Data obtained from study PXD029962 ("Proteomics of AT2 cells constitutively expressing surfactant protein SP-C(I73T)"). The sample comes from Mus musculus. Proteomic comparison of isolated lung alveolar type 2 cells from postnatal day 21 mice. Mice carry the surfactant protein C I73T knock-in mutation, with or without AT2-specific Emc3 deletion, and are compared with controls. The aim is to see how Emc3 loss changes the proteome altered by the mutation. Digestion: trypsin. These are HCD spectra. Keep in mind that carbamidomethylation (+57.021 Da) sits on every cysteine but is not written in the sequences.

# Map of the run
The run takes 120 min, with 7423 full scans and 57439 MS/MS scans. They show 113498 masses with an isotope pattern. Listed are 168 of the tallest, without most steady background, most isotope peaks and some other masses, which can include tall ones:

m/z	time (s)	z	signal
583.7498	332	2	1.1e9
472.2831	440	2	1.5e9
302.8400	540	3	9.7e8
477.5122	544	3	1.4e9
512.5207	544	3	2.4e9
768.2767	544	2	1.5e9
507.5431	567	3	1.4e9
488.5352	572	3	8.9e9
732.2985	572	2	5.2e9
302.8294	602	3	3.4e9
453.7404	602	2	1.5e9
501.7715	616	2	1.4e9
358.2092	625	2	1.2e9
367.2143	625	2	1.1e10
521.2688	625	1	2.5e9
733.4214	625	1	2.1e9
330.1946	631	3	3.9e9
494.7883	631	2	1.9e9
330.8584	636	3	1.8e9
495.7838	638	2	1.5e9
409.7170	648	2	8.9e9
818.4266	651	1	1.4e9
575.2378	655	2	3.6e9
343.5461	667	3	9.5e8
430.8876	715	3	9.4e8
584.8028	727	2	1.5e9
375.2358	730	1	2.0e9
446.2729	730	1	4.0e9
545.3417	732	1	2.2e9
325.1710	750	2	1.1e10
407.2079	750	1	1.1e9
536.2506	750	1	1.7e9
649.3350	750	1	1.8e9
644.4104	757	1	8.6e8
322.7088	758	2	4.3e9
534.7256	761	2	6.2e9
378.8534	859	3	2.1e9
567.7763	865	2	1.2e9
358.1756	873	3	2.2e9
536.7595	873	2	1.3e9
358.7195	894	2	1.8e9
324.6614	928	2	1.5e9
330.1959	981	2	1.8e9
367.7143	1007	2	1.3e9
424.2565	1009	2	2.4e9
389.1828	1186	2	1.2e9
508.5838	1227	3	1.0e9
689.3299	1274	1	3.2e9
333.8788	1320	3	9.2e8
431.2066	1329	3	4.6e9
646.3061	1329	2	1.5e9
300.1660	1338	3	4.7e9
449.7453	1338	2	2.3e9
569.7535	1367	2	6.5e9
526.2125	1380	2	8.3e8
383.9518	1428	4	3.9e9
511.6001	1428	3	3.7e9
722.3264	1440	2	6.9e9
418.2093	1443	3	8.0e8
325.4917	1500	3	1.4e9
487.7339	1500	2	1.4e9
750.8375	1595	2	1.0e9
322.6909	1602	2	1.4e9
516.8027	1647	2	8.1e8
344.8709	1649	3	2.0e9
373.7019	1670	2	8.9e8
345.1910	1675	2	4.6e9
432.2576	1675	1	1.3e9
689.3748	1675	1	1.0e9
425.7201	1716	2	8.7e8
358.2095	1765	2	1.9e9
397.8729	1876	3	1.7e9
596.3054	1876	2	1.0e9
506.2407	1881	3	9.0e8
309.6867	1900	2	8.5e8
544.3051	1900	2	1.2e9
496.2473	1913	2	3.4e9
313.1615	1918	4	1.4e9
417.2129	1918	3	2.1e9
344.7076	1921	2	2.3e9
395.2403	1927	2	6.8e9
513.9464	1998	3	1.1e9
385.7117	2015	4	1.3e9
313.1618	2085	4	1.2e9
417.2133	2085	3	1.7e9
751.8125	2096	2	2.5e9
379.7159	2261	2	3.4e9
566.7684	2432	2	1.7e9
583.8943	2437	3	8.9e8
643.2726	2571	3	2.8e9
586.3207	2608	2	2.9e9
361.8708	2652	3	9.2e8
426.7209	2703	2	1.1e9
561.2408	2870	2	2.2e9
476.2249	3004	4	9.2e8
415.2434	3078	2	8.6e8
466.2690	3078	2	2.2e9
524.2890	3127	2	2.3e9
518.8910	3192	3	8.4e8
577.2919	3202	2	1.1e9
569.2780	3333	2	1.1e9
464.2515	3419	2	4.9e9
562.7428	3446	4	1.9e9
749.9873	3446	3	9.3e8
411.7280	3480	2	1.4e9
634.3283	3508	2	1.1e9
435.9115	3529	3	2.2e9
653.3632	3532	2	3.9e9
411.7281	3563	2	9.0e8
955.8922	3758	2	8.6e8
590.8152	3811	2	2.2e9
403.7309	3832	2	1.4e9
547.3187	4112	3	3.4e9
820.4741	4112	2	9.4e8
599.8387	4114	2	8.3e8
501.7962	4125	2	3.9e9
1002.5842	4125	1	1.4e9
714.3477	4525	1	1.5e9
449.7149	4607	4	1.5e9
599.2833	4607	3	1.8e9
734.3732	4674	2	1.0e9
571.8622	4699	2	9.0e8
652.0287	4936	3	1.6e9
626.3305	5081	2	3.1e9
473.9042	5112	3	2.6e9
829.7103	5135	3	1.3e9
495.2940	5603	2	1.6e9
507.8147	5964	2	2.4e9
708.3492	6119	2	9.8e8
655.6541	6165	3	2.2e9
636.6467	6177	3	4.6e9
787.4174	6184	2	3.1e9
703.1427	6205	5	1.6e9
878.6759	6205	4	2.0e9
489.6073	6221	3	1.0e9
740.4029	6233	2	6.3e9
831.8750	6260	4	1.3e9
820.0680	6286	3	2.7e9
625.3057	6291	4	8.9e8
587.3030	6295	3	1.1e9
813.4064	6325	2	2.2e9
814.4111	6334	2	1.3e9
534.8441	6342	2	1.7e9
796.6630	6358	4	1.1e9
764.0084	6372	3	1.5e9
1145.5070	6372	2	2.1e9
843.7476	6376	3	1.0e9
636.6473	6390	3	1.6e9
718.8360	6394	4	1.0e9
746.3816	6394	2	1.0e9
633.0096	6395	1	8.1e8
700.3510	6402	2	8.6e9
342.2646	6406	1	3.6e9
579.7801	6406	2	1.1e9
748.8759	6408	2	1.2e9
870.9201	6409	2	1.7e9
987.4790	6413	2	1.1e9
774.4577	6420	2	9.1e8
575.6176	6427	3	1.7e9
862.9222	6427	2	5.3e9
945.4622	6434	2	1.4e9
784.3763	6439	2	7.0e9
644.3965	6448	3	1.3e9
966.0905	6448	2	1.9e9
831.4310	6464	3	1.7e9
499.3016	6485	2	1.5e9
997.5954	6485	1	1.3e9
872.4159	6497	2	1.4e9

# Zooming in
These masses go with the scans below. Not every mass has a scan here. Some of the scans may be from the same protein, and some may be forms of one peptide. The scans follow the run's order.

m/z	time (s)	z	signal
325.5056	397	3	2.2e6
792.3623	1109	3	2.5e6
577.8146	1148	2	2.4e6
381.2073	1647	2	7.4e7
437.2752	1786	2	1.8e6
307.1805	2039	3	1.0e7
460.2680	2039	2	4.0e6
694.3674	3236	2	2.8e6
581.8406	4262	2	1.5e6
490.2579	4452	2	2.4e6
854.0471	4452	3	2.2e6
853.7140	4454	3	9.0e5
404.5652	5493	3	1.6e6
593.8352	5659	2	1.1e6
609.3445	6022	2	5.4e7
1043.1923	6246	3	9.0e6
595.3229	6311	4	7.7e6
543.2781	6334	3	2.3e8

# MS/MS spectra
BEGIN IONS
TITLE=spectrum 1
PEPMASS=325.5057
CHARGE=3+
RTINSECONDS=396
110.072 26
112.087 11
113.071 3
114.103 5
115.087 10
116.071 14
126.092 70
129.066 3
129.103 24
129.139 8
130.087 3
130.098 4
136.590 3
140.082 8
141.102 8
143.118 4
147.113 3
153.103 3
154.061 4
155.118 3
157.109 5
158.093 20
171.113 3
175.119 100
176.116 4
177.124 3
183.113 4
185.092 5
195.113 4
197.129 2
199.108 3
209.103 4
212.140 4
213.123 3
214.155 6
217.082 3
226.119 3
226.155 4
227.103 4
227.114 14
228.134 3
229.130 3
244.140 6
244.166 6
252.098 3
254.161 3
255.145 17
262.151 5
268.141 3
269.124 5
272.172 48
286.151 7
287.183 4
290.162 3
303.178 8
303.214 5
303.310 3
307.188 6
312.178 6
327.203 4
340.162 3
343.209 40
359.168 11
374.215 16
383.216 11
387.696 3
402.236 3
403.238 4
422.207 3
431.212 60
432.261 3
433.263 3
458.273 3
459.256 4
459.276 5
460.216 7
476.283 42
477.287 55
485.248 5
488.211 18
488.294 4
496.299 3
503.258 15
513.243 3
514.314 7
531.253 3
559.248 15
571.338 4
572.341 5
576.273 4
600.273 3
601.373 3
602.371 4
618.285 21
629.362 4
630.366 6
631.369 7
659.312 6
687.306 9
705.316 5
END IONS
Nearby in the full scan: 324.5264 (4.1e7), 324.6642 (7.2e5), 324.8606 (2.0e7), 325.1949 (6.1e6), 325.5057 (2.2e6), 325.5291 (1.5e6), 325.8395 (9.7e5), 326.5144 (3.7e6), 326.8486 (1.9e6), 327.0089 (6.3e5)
Match: ISRDEAQR
Assignment confidence: 99%
Source protein: Growth factor receptor-bound protein 14 (Grb14, Q9JLM9)
What each peak is: 175.12 -> y1 | 431.21 -> y7++ | 618.29 -> y5 | 158.09 -> y1-NH3 | 488.21 -> internal SRDE | 374.22 -> y3 | 503.26 -> y4 | 359.17 -> internal SRD | 112.09 -> Imm-R-NH3 | 303.18 -> y2 | 286.15 -> y2-NH3 | 157.11 -> y1-H2O | 485.25 -> y4-H2O | 183.11 -> b2-H2O | 422.21 -> y7-H2O++ | 387.70 -> y6++ | 600.27 -> y5-H2O

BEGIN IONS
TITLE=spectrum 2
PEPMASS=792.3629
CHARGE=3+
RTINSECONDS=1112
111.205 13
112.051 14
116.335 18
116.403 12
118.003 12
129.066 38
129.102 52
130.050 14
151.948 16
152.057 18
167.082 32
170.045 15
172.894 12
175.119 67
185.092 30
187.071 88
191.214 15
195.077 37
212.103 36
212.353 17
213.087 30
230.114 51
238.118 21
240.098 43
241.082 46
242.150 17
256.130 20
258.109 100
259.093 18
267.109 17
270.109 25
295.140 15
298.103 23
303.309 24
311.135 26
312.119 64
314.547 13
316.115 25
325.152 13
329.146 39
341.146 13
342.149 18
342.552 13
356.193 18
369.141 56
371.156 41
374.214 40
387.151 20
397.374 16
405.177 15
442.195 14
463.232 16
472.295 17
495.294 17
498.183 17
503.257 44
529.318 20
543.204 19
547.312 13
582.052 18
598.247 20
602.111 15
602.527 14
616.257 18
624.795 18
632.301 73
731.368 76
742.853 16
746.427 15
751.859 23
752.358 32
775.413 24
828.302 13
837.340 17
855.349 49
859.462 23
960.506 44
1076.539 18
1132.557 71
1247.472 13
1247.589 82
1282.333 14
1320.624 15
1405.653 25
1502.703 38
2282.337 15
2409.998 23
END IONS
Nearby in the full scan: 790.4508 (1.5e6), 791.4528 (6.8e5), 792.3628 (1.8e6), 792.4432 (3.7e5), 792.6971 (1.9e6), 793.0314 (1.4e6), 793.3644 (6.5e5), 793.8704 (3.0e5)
Match: QEAGEEGTAPSAN[Deamidated]GDTKVEEAQR
Assignment confidence: 99%
Source protein: High mobility group nucleosome-binding domain-containing protein 3 (Hmgn3, Q9DCB1)
What each peak is: 258.11 -> b2 | 187.07 -> internal GE | 1247.59 -> y11 | 731.37 -> y6 | 632.30 -> y5 | 1132.56 -> y10 | 175.12 -> y1 | 312.12 -> b3-NH3 | 369.14 -> b4-NH3 | 230.11 -> a2 | 855.35 -> b9-H2O | 241.08 -> b2-NH3 | 503.26 -> y4 | 960.51 -> y8 | 240.10 -> b2-H2O | 371.16 -> internal PSAN[Deamidated] | 374.21 -> y3 | 329.15 -> b3 | 1502.70 -> y14 | 129.07 -> internal AG | 752.36 -> y14++ isotope | 167.08 -> internal PS-H2O | 185.09 -> internal PS | 311.14 -> b3-H2O | 1405.65 -> y13 | 316.12 -> internal GEE | 751.86 -> y14++ | 298.10 -> internal GEE-H2O | 859.46 -> y7 | 238.12 -> internal APS-H2O | 387.15 -> internal EAGE | 256.13 -> internal APS | 543.20 -> internal PSAN[Deamidated]GD | 259.09 -> internal EE | 498.18 -> b5-NH3 | 742.85 -> y14-H2O++

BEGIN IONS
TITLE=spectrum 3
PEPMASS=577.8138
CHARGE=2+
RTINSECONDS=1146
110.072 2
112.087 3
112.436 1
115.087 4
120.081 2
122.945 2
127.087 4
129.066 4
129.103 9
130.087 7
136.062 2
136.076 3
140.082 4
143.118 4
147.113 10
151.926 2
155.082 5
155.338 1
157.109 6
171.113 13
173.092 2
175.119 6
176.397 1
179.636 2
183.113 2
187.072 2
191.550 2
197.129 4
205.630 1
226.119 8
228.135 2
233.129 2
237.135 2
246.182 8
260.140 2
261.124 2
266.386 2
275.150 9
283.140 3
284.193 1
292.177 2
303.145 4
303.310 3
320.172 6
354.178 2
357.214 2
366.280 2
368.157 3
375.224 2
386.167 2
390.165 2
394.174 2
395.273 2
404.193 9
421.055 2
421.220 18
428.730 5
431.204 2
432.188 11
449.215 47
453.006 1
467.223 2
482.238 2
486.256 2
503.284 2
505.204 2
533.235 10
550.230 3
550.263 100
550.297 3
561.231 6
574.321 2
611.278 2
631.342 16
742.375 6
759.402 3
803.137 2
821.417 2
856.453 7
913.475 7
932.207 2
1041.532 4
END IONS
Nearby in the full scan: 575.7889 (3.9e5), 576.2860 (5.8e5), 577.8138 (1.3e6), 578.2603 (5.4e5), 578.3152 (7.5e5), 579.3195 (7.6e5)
Match: LGAGPQGAQEVK
Assignment confidence: 99%
Source protein: Ribosomal protein S6 kinase alpha-4 (Rps6ka4, Q9Z2B9)
What each peak is: 631.34 -> y6 | 171.11 -> b2 | 147.11 -> y1 | 129.10 -> y1-H2O | 226.12 -> internal AGP | 246.18 -> y2 | 856.45 -> y8 | 130.09 -> y1-NH3 | 913.48 -> y9 | 742.38 -> y7-NH3 | 428.73 -> y8++ | 1041.53 -> y11 | 143.12 -> a2 | 283.14 -> internal GPQ | 759.40 -> y7 | 354.18 -> internal AGPQ | 386.17 -> internal GAQE | 357.21 -> y3-H2O | 574.32 -> y5 | 482.24 -> internal PQGAQ | 611.28 -> internal PQGAQE | 486.26 -> y4-NH3 | 503.28 -> y4 | 375.22 -> y3

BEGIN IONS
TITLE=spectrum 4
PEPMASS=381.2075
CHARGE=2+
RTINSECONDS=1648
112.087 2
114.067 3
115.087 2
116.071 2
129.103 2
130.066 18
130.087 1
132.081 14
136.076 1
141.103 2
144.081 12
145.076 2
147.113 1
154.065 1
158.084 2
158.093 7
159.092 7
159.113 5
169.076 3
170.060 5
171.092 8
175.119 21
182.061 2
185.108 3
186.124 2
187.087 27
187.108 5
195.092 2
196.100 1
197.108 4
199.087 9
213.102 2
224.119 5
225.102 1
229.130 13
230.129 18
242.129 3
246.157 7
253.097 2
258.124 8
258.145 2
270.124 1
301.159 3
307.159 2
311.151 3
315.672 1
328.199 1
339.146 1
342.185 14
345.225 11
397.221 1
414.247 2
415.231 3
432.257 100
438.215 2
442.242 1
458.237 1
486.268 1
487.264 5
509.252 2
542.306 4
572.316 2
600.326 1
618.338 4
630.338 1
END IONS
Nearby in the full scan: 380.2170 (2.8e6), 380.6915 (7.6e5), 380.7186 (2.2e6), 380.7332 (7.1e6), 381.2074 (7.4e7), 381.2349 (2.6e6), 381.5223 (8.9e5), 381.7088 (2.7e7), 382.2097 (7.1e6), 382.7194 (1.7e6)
Match: no peptide assigned

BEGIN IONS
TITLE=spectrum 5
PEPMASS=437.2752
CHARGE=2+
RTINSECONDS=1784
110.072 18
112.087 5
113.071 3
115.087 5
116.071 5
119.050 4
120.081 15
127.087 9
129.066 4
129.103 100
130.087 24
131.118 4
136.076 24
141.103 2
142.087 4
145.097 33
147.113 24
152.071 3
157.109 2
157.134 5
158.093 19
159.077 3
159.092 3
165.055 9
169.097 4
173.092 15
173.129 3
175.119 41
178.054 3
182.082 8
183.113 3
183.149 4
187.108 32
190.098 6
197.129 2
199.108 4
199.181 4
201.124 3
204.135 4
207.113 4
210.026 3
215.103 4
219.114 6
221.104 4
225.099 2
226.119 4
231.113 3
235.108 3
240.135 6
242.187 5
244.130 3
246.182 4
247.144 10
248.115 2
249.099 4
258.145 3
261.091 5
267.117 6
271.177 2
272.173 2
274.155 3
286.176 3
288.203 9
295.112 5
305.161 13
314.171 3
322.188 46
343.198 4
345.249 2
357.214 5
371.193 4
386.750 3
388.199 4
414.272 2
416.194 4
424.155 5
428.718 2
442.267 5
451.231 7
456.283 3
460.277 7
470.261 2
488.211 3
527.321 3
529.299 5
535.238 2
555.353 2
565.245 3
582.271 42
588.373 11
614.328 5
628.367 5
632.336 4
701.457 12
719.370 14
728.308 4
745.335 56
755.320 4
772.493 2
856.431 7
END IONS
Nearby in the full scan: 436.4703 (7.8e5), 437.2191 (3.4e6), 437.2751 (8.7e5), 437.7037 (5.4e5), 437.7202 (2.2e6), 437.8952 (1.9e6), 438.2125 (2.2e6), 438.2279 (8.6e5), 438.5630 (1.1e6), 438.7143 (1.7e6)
Match: TALKDVVK
Assignment confidence: 99%
Source protein: Protein disulfide-isomerase A6 (Pdia6, Q922R8)
What each peak is: 129.10 -> y1-H2O | 145.10 -> a2 | 130.09 -> y1-NH3 | 147.11 -> y1 | 173.09 -> b2 | 701.46 -> y6 | 588.37 -> y5 | 460.28 -> y4 | 529.30 -> b5 | 628.37 -> b6 | 442.27 -> y4-H2O | 246.18 -> y2 | 286.18 -> b3 | 386.75 -> y7++ | 772.49 -> y7 | 414.27 -> b4 | 345.25 -> y3

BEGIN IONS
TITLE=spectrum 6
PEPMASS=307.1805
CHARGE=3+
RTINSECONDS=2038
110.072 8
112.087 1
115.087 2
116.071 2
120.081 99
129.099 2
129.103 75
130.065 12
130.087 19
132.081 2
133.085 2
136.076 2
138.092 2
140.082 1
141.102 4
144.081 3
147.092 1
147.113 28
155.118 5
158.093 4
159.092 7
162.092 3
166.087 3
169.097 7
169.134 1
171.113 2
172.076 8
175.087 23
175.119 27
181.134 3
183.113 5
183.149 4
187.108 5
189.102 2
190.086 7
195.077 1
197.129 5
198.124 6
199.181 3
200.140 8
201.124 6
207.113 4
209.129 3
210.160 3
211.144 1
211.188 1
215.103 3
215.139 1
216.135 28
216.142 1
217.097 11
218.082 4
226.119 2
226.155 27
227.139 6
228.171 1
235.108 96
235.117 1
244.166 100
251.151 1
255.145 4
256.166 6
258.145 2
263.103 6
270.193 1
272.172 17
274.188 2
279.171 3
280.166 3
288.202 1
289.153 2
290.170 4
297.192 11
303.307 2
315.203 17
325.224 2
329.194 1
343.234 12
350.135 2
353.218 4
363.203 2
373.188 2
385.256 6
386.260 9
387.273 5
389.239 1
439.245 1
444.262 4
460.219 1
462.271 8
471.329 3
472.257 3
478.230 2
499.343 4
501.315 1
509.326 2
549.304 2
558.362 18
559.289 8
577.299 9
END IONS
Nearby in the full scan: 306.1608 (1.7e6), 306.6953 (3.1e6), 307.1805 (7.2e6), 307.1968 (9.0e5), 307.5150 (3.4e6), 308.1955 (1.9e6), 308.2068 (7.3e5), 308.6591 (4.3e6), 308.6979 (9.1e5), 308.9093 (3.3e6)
Match: VDFSKVPK
Assignment confidence: 99%
Source protein: Acetyl-CoA acetyltransferase, mitochondrial (Acat1, Q8QZT1)
What each peak is: 244.17 -> y2 | 120.08 -> Imm-F | 129.10 -> y1-H2O | 147.11 -> y1 | 226.16 -> y2-H2O | 130.09 -> y1-NH3 | 558.36 -> y5 | 315.20 -> internal SKV | 343.23 -> y3 | 297.19 -> internal SKV-H2O | 577.30 -> b5 | 559.29 -> b5-H2O | 462.27 -> internal FSKV | 227.14 -> y2-NH3 | 187.11 -> a2 | 353.22 -> y6++ | 215.10 -> b2 | 471.33 -> y4 | 350.14 -> internal DFS | 289.15 -> b5++ | 363.20 -> internal FSK | 325.22 -> y3-H2O | 549.30 -> a5 | 478.23 -> internal DFSK

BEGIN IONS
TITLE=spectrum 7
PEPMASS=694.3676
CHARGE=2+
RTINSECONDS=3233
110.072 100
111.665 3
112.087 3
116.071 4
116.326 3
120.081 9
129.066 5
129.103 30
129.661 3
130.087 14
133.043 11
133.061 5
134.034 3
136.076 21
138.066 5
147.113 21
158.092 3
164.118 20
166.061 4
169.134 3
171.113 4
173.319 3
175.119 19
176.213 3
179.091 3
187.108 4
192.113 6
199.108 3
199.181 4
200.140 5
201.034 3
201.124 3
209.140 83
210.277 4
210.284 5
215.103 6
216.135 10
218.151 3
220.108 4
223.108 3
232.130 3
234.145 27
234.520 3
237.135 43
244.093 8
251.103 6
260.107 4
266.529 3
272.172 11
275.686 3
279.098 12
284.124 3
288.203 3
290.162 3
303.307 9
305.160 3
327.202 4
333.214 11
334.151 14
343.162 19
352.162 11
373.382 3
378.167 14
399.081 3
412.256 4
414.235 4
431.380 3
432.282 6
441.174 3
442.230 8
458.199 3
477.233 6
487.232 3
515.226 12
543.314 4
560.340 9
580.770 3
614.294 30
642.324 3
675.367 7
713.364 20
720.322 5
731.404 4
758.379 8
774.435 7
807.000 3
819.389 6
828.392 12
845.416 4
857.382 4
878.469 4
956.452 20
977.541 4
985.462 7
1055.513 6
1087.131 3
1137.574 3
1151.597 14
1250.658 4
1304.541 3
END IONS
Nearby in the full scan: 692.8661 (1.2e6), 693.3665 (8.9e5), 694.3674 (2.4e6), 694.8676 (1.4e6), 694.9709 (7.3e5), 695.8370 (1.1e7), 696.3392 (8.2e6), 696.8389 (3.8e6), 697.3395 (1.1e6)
Match: HVDYVVDQVVSK
Assignment confidence: 99%
Source protein: DNA topoisomerase 2-beta (Top2b, Q64511)
What each peak is: 110.07 -> Imm-H | 209.14 -> a2 | 237.14 -> b2 | 614.29 -> b5 | 129.10 -> y1-H2O | 234.15 -> y2 | 136.08 -> Imm-Y | 147.11 -> y1 | 956.45 -> b8 | 713.36 -> b6 | 343.16 -> internal VDQ | 334.15 -> b3-H2O | 378.17 -> internal VDY | 130.09 -> y1-NH3 | 1151.60 -> y10 | 828.39 -> b7 | 279.10 -> internal DY | 515.23 -> b4 | 352.16 -> b3 | 333.21 -> y3 | 216.14 -> y2-H2O | 560.34 -> y5 | 244.09 -> internal DQ | 442.23 -> internal VVDQ | 774.44 -> y7 | 675.37 -> y6 | 1055.51 -> b9 | 477.23 -> internal VDYV | 251.10 -> internal DY-CO | 432.28 -> y4 | 215.10 -> internal VD | 187.11 -> internal VS | 327.20 -> internal QVV | 543.31 -> y5-NH3 | 1250.66 -> y11 | 414.24 -> internal QVVS | 487.23 -> a4

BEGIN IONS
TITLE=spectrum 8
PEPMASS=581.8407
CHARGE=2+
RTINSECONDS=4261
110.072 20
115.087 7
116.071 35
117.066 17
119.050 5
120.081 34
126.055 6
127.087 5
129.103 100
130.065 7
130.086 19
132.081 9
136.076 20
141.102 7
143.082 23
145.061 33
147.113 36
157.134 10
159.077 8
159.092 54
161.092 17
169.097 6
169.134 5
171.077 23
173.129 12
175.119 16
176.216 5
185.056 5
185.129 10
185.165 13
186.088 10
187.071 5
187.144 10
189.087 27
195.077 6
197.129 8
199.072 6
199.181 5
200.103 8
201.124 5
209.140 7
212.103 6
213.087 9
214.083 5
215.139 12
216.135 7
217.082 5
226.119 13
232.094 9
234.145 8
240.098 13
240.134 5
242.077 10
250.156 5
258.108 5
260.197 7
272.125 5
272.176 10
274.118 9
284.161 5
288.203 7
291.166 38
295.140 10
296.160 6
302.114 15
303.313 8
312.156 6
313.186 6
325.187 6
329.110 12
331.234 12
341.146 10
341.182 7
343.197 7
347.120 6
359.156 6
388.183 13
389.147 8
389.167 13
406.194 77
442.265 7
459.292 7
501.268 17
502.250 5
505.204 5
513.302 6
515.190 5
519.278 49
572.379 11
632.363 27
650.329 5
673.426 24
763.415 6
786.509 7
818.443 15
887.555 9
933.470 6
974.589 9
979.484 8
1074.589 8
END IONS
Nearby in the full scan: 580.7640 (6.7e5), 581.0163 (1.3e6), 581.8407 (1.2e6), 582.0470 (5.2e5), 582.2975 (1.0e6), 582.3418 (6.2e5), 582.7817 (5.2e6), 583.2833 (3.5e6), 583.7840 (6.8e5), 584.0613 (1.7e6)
Match: STSTITLQALK
Assignment confidence: 99%
Source protein: Myosin light chain kinase, smooth muscle (Mylk, Q6PDN3)
What each peak is: 129.10 -> y1-H2O | 147.11 -> y1 | 189.09 -> b2 | 673.43 -> y6 | 171.08 -> b2-H2O | 130.09 -> y1-NH3 | 161.09 -> a2 | 331.23 -> y3 | 572.38 -> y5 | 887.56 -> y8 | 974.59 -> y9 | 459.29 -> y4 | 442.27 -> y4-NH3 | 260.20 -> y2 | 786.51 -> y7 | 359.16 -> b4-H2O | 258.11 -> b3-H2O

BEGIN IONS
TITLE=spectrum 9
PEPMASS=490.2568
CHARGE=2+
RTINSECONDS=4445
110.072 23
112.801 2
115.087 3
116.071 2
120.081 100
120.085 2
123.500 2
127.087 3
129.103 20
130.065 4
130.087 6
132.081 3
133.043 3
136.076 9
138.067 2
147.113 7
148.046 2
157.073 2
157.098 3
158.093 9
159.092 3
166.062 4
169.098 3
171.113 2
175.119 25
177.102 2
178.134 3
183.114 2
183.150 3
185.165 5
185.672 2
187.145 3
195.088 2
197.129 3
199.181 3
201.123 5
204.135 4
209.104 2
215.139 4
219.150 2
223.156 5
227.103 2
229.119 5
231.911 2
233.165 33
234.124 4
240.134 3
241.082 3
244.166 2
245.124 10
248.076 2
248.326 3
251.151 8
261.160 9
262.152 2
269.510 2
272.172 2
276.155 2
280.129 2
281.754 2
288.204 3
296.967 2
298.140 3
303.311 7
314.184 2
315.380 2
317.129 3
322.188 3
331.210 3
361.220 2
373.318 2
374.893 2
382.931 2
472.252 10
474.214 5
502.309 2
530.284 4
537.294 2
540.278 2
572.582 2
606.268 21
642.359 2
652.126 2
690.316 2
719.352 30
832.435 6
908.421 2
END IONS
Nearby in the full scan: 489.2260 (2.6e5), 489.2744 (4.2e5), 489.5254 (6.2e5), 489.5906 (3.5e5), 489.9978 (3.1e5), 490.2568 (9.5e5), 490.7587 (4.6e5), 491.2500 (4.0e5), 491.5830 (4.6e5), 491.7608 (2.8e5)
Match: FLLDCGVR
Assignment confidence: 95%
Source protein: Myosin light chain kinase, smooth muscle (Mylk, Q6PDN3)
What each peak is: 120.08 -> Imm-F | 233.17 -> a2 | 719.35 -> y6 | 175.12 -> y1 | 606.27 -> y5 | 129.10 -> internal GV-CO | 261.16 -> b2 | 158.09 -> y1-NH3 | 832.44 -> y7 | 201.12 -> internal LD-CO | 229.12 -> internal LD | 474.21 -> y4-NH3 | 317.13 -> internal CGV | 331.21 -> y3 | 133.04 -> Imm-C(cam) | 157.10 -> internal GV | 314.18 -> y3-NH3

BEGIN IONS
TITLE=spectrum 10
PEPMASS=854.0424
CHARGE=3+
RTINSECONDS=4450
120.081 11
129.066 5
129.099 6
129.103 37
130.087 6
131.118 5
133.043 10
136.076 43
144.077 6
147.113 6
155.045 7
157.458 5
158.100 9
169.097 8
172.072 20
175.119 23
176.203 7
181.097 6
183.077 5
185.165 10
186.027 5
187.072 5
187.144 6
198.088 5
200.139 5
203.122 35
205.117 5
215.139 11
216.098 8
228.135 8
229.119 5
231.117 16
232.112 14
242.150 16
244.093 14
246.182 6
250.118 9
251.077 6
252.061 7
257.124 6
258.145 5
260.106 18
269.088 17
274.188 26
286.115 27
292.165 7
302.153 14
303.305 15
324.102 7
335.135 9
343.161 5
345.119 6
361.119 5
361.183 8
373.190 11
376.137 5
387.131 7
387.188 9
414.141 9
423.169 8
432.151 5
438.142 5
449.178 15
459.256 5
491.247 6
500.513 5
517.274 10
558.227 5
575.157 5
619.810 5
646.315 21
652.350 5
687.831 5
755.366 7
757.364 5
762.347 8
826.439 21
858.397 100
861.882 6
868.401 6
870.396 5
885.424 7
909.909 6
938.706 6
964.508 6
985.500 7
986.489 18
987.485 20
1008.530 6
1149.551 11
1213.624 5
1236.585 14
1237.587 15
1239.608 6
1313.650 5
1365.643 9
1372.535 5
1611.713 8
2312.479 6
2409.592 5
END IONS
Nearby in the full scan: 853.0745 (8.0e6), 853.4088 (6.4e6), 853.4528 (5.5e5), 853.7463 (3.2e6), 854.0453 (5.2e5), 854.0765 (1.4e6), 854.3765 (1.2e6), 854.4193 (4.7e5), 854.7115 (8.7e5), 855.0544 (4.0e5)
Match: NGNYCVLQMDQ[Deamidated]SYKPDENEVR
Assignment confidence: 85%
Competing matches: NGNYCVLQ[Deamidated]MDQSYKPDENEVR (10%)
Source protein: Bifunctional purine biosynthesis protein ATIC (Atic, Q9CWJ9)
What each peak is, taking the likeliest candidate: 858.40 -> y7 | 136.08 -> Imm-Y | 286.12 -> b3 | 274.19 -> y2 | 175.12 -> y1 | 646.32 -> y5 | 987.49 -> y8 isotope | 172.07 -> b2 | 986.49 -> y8 | 269.09 -> b3-NH3 | 449.18 -> b4 | 1237.59 -> y10 isotope | 1236.59 -> y10 | 373.19 -> internal CVL | 1149.55 -> y9 | 517.27 -> y4 | 133.04 -> Imm-C(cam) | 335.14 -> internal GNY | 1365.64 -> y11 | 1611.71 -> y13 | 423.17 -> internal YCV | 155.05 -> b2-NH3 | 144.08 -> a2 | 432.15 -> b4-NH3 | 343.16 -> internal NEV | 438.14 -> internal NYC

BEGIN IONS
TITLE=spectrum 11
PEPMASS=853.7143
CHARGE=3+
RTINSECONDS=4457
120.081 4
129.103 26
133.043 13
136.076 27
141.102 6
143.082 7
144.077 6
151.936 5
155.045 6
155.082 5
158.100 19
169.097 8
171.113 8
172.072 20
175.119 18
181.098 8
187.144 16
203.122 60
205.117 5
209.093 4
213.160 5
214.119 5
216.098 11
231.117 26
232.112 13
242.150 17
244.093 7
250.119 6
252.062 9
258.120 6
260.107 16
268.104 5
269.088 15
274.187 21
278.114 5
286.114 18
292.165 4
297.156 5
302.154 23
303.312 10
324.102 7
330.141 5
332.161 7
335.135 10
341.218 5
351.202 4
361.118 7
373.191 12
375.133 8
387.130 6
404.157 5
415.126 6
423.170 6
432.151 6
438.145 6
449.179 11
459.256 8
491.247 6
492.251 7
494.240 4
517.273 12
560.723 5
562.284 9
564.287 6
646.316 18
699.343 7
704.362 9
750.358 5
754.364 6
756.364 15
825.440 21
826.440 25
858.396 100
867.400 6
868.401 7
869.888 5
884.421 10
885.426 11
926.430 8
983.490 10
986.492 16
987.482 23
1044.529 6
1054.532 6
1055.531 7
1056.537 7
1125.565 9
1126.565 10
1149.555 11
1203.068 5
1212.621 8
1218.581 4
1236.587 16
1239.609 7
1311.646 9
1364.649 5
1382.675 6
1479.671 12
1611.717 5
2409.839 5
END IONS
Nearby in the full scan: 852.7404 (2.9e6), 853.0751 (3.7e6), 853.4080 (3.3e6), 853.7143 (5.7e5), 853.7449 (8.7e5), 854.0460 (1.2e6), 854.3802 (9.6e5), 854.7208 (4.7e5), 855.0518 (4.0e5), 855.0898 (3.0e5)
Against scan 10, the neutral mass is about 0.98 Da lighter. Shared peaks include that scan's y1, y2, y4, y5, y7, y8, y9 and y10. Shifted by that mass: that scan's y11 to 1364.65.
Match: NGNYCVLQMDQSYKPDENEVR
Assignment confidence: 99%
Source protein: Bifunctional purine biosynthesis protein ATIC (Atic, Q9CWJ9)
What each peak is: 858.40 -> y7 | 136.08 -> Imm-Y | 274.19 -> y2 | 172.07 -> b2 | 175.12 -> y1 | 286.11 -> b3 | 646.32 -> y5 | 986.49 -> y8 | 1236.59 -> y10 | 269.09 -> b3-NH3 | 133.04 -> Imm-C(cam) | 517.27 -> y4 | 1479.67 -> y12 | 449.18 -> b4 | 1149.56 -> y9 | 335.14 -> internal GNY | 926.43 -> y15++ | 375.13 -> internal QMD | 432.15 -> b4-NH3 | 423.17 -> internal YCV | 144.08 -> a2 | 438.15 -> internal NYC | 155.05 -> b2-NH3 | 258.12 -> a3 | 268.10 -> b3-H2O | 1364.65 -> y11 | 869.89 -> y14++ | 341.22 -> internal VLQ | 1218.58 -> y10-H2O
Probably co-isolated: MVAAATNNLCEAANAAVQGHASQEK [z=3] - 231.12 -> b2 | 302.15 -> b3 | 373.19 -> b4 | 491.25 -> y4 | 562.28 -> y5 | 699.34 -> y6 | 756.36 -> y7 | 884.42 -> y8 | 983.49 -> y9 | 1054.53 -> y10 | 1125.57 -> y11 | 1239.61 -> y12

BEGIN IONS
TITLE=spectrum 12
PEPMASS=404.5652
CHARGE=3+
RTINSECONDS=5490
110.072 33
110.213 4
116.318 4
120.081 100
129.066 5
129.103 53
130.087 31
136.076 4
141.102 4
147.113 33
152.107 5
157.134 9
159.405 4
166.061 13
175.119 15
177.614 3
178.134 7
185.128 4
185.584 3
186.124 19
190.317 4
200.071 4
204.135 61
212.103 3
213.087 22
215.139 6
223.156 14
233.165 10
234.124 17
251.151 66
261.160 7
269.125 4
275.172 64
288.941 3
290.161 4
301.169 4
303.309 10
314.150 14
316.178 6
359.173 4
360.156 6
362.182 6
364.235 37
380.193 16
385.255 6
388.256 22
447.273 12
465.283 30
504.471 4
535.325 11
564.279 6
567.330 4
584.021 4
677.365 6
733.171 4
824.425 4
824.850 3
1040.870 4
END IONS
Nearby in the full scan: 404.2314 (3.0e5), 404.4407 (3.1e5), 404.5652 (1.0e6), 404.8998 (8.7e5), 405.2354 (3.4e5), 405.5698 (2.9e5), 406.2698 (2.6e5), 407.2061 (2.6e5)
Match: IHLTPDFLAGK
Assignment confidence: 99%
Source protein: Calcium-activated chloride channel regulator 1 (Clca1, Q9D7Z6)
What each peak is: 120.08 -> Imm-F | 251.15 -> b2 | 275.17 -> y3 | 204.14 -> y2 | 129.10 -> y1-H2O | 364.24 -> b3 | 147.11 -> y1 | 110.07 -> Imm-H | 130.09 -> y1-NH3 | 465.28 -> b4 | 213.09 -> internal PD | 388.26 -> y4 | 186.12 -> y2-H2O | 223.16 -> a2 | 447.27 -> b4-H2O | 535.33 -> y5 | 233.17 -> internal FL-CO | 157.13 -> internal LA-CO | 261.16 -> internal FL | 677.37 -> b6 | 215.14 -> internal LT | 360.16 -> internal PDF | 129.07 -> internal AG | 185.13 -> internal LA | 824.43 -> b7

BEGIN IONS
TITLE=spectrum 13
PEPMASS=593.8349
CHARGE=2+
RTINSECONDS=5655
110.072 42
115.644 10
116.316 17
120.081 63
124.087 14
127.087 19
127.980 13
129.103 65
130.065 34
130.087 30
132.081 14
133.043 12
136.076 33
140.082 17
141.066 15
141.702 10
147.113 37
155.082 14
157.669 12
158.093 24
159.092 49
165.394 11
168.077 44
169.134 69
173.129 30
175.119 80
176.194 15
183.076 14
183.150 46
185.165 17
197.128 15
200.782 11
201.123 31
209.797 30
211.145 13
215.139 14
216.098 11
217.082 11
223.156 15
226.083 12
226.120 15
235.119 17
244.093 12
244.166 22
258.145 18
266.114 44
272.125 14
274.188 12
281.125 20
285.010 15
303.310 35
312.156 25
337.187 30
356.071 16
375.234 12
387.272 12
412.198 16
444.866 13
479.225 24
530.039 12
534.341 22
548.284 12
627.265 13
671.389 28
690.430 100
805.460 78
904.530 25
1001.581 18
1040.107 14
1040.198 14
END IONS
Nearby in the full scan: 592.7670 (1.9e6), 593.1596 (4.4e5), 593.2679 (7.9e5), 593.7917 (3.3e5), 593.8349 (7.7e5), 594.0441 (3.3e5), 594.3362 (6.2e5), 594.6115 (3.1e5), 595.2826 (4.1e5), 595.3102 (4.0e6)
Match: QGPVDGVFLVR
Assignment confidence: 99%
Source protein: Growth factor receptor-bound protein 14 (Grb14, Q9JLM9)
What each peak is: 690.43 -> y6 | 175.12 -> y1 | 805.46 -> y7 | 120.08 -> Imm-F | 266.11 -> b3-NH3 | 168.08 -> b2-H2O | 312.16 -> internal PVD | 904.53 -> y8 | 479.23 -> b5-H2O | 158.09 -> a2 | 534.34 -> y4 | 1001.58 -> y9 | 272.13 -> internal VDG | 387.27 -> y3 | 274.19 -> y2

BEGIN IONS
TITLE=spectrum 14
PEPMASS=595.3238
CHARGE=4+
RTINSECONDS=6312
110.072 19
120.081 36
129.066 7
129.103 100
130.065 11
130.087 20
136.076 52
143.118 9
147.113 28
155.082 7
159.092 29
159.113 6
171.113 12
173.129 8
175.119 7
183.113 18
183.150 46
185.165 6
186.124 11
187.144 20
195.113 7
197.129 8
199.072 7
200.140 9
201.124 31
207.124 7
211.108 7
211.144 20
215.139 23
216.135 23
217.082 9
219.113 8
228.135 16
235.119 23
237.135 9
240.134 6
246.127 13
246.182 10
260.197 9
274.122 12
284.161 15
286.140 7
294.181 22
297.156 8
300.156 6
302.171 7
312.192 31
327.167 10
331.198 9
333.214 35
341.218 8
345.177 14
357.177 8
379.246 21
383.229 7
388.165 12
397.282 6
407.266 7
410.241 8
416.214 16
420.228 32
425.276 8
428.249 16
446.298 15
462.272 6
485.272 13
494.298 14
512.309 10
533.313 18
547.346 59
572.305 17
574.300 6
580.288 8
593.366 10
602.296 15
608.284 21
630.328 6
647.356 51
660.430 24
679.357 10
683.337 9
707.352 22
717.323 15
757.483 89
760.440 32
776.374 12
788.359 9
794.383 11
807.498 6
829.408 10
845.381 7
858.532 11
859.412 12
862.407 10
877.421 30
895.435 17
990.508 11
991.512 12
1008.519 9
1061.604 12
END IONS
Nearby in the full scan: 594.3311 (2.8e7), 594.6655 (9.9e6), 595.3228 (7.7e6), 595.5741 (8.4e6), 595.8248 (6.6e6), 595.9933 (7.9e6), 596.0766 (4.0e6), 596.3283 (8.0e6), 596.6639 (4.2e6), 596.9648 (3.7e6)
Match: SKEAWDAGKFASEITPITISVK
Assignment confidence: 99%
Source protein: Acetyl-CoA acetyltransferase, mitochondrial (Acat1, Q8QZT1)
What each peak is: 129.10 -> y1-H2O | 757.48 -> y7 | 547.35 -> y5 | 120.08 -> Imm-F | 333.21 -> y3 | 312.19 -> internal ITP | 159.09 -> Imm-W | 147.11 -> y1 | 660.43 -> y6 | 215.14 -> y4-NH3++ | 216.14 -> b2 | 294.18 -> internal ITP-H2O | 379.25 -> y7++ | 130.09 -> y1-NH3 | 416.21 -> b4 | 284.16 -> internal TIS-H2O | 446.30 -> y4 | 717.32 -> b6 | 602.30 -> b5 | 345.18 -> b3 | 858.53 -> y8 | 512.31 -> internal PITIS | 327.17 -> b3-H2O | 246.18 -> y2 | 788.36 -> b7 | 425.28 -> internal ITPI | 845.38 -> b8 | 302.17 -> internal TIS | 574.30 -> a5

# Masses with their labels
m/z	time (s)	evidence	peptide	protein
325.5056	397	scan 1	ISRDEAQR	Grb14
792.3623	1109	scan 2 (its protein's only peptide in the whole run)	QEAGEEGTAPSAN[Deamidated]GDTKVEEAQR	Hmgn3 (rests on one peptide)
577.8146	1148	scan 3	LGAGPQGAQEVK	Rps6ka4
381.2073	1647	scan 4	no label	-
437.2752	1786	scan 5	TALKDVVK	Pdia6
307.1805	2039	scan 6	VDFSKVPK	Acat1
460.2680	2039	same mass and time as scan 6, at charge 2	VDFSKVPK	Acat1
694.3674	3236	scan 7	HVDYVVDQVVSK	Top2b
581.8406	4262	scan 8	STSTITLQALK	Mylk
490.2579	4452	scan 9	FLLDCGVR	Mylk
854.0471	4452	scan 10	NGNYCVLQMDQ[Deamidated]SYKPDENEVR (site uncertain)	Atic
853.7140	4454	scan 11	NGNYCVLQMDQSYKPDENEVR	Atic
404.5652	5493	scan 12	IHLTPDFLAGK	Clca1
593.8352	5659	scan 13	QGPVDGVFLVR	Grb14
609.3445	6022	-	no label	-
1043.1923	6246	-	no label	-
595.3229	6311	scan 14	SKEAWDAGKFASEITPITISVK	Acat1
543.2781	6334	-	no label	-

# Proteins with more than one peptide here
- Scans 1 and 13: 2 peptides of Growth factor receptor-bound protein 14 (Grb14, Q9JLM9). These scans cover residues 442-449 and 454-464 of its 538 residues.
- Scans 6 and 14: 2 peptides of Acetyl-CoA acetyltransferase, mitochondrial (Acat1, Q8QZT1). These scans cover residues 219-240 and 256-263 of its 424 residues.
- Scans 8 and 9: 2 peptides of Myosin light chain kinase, smooth muscle (Mylk, Q6PDN3). These scans cover residues 79-86 and 331-341 of its 1941 residues.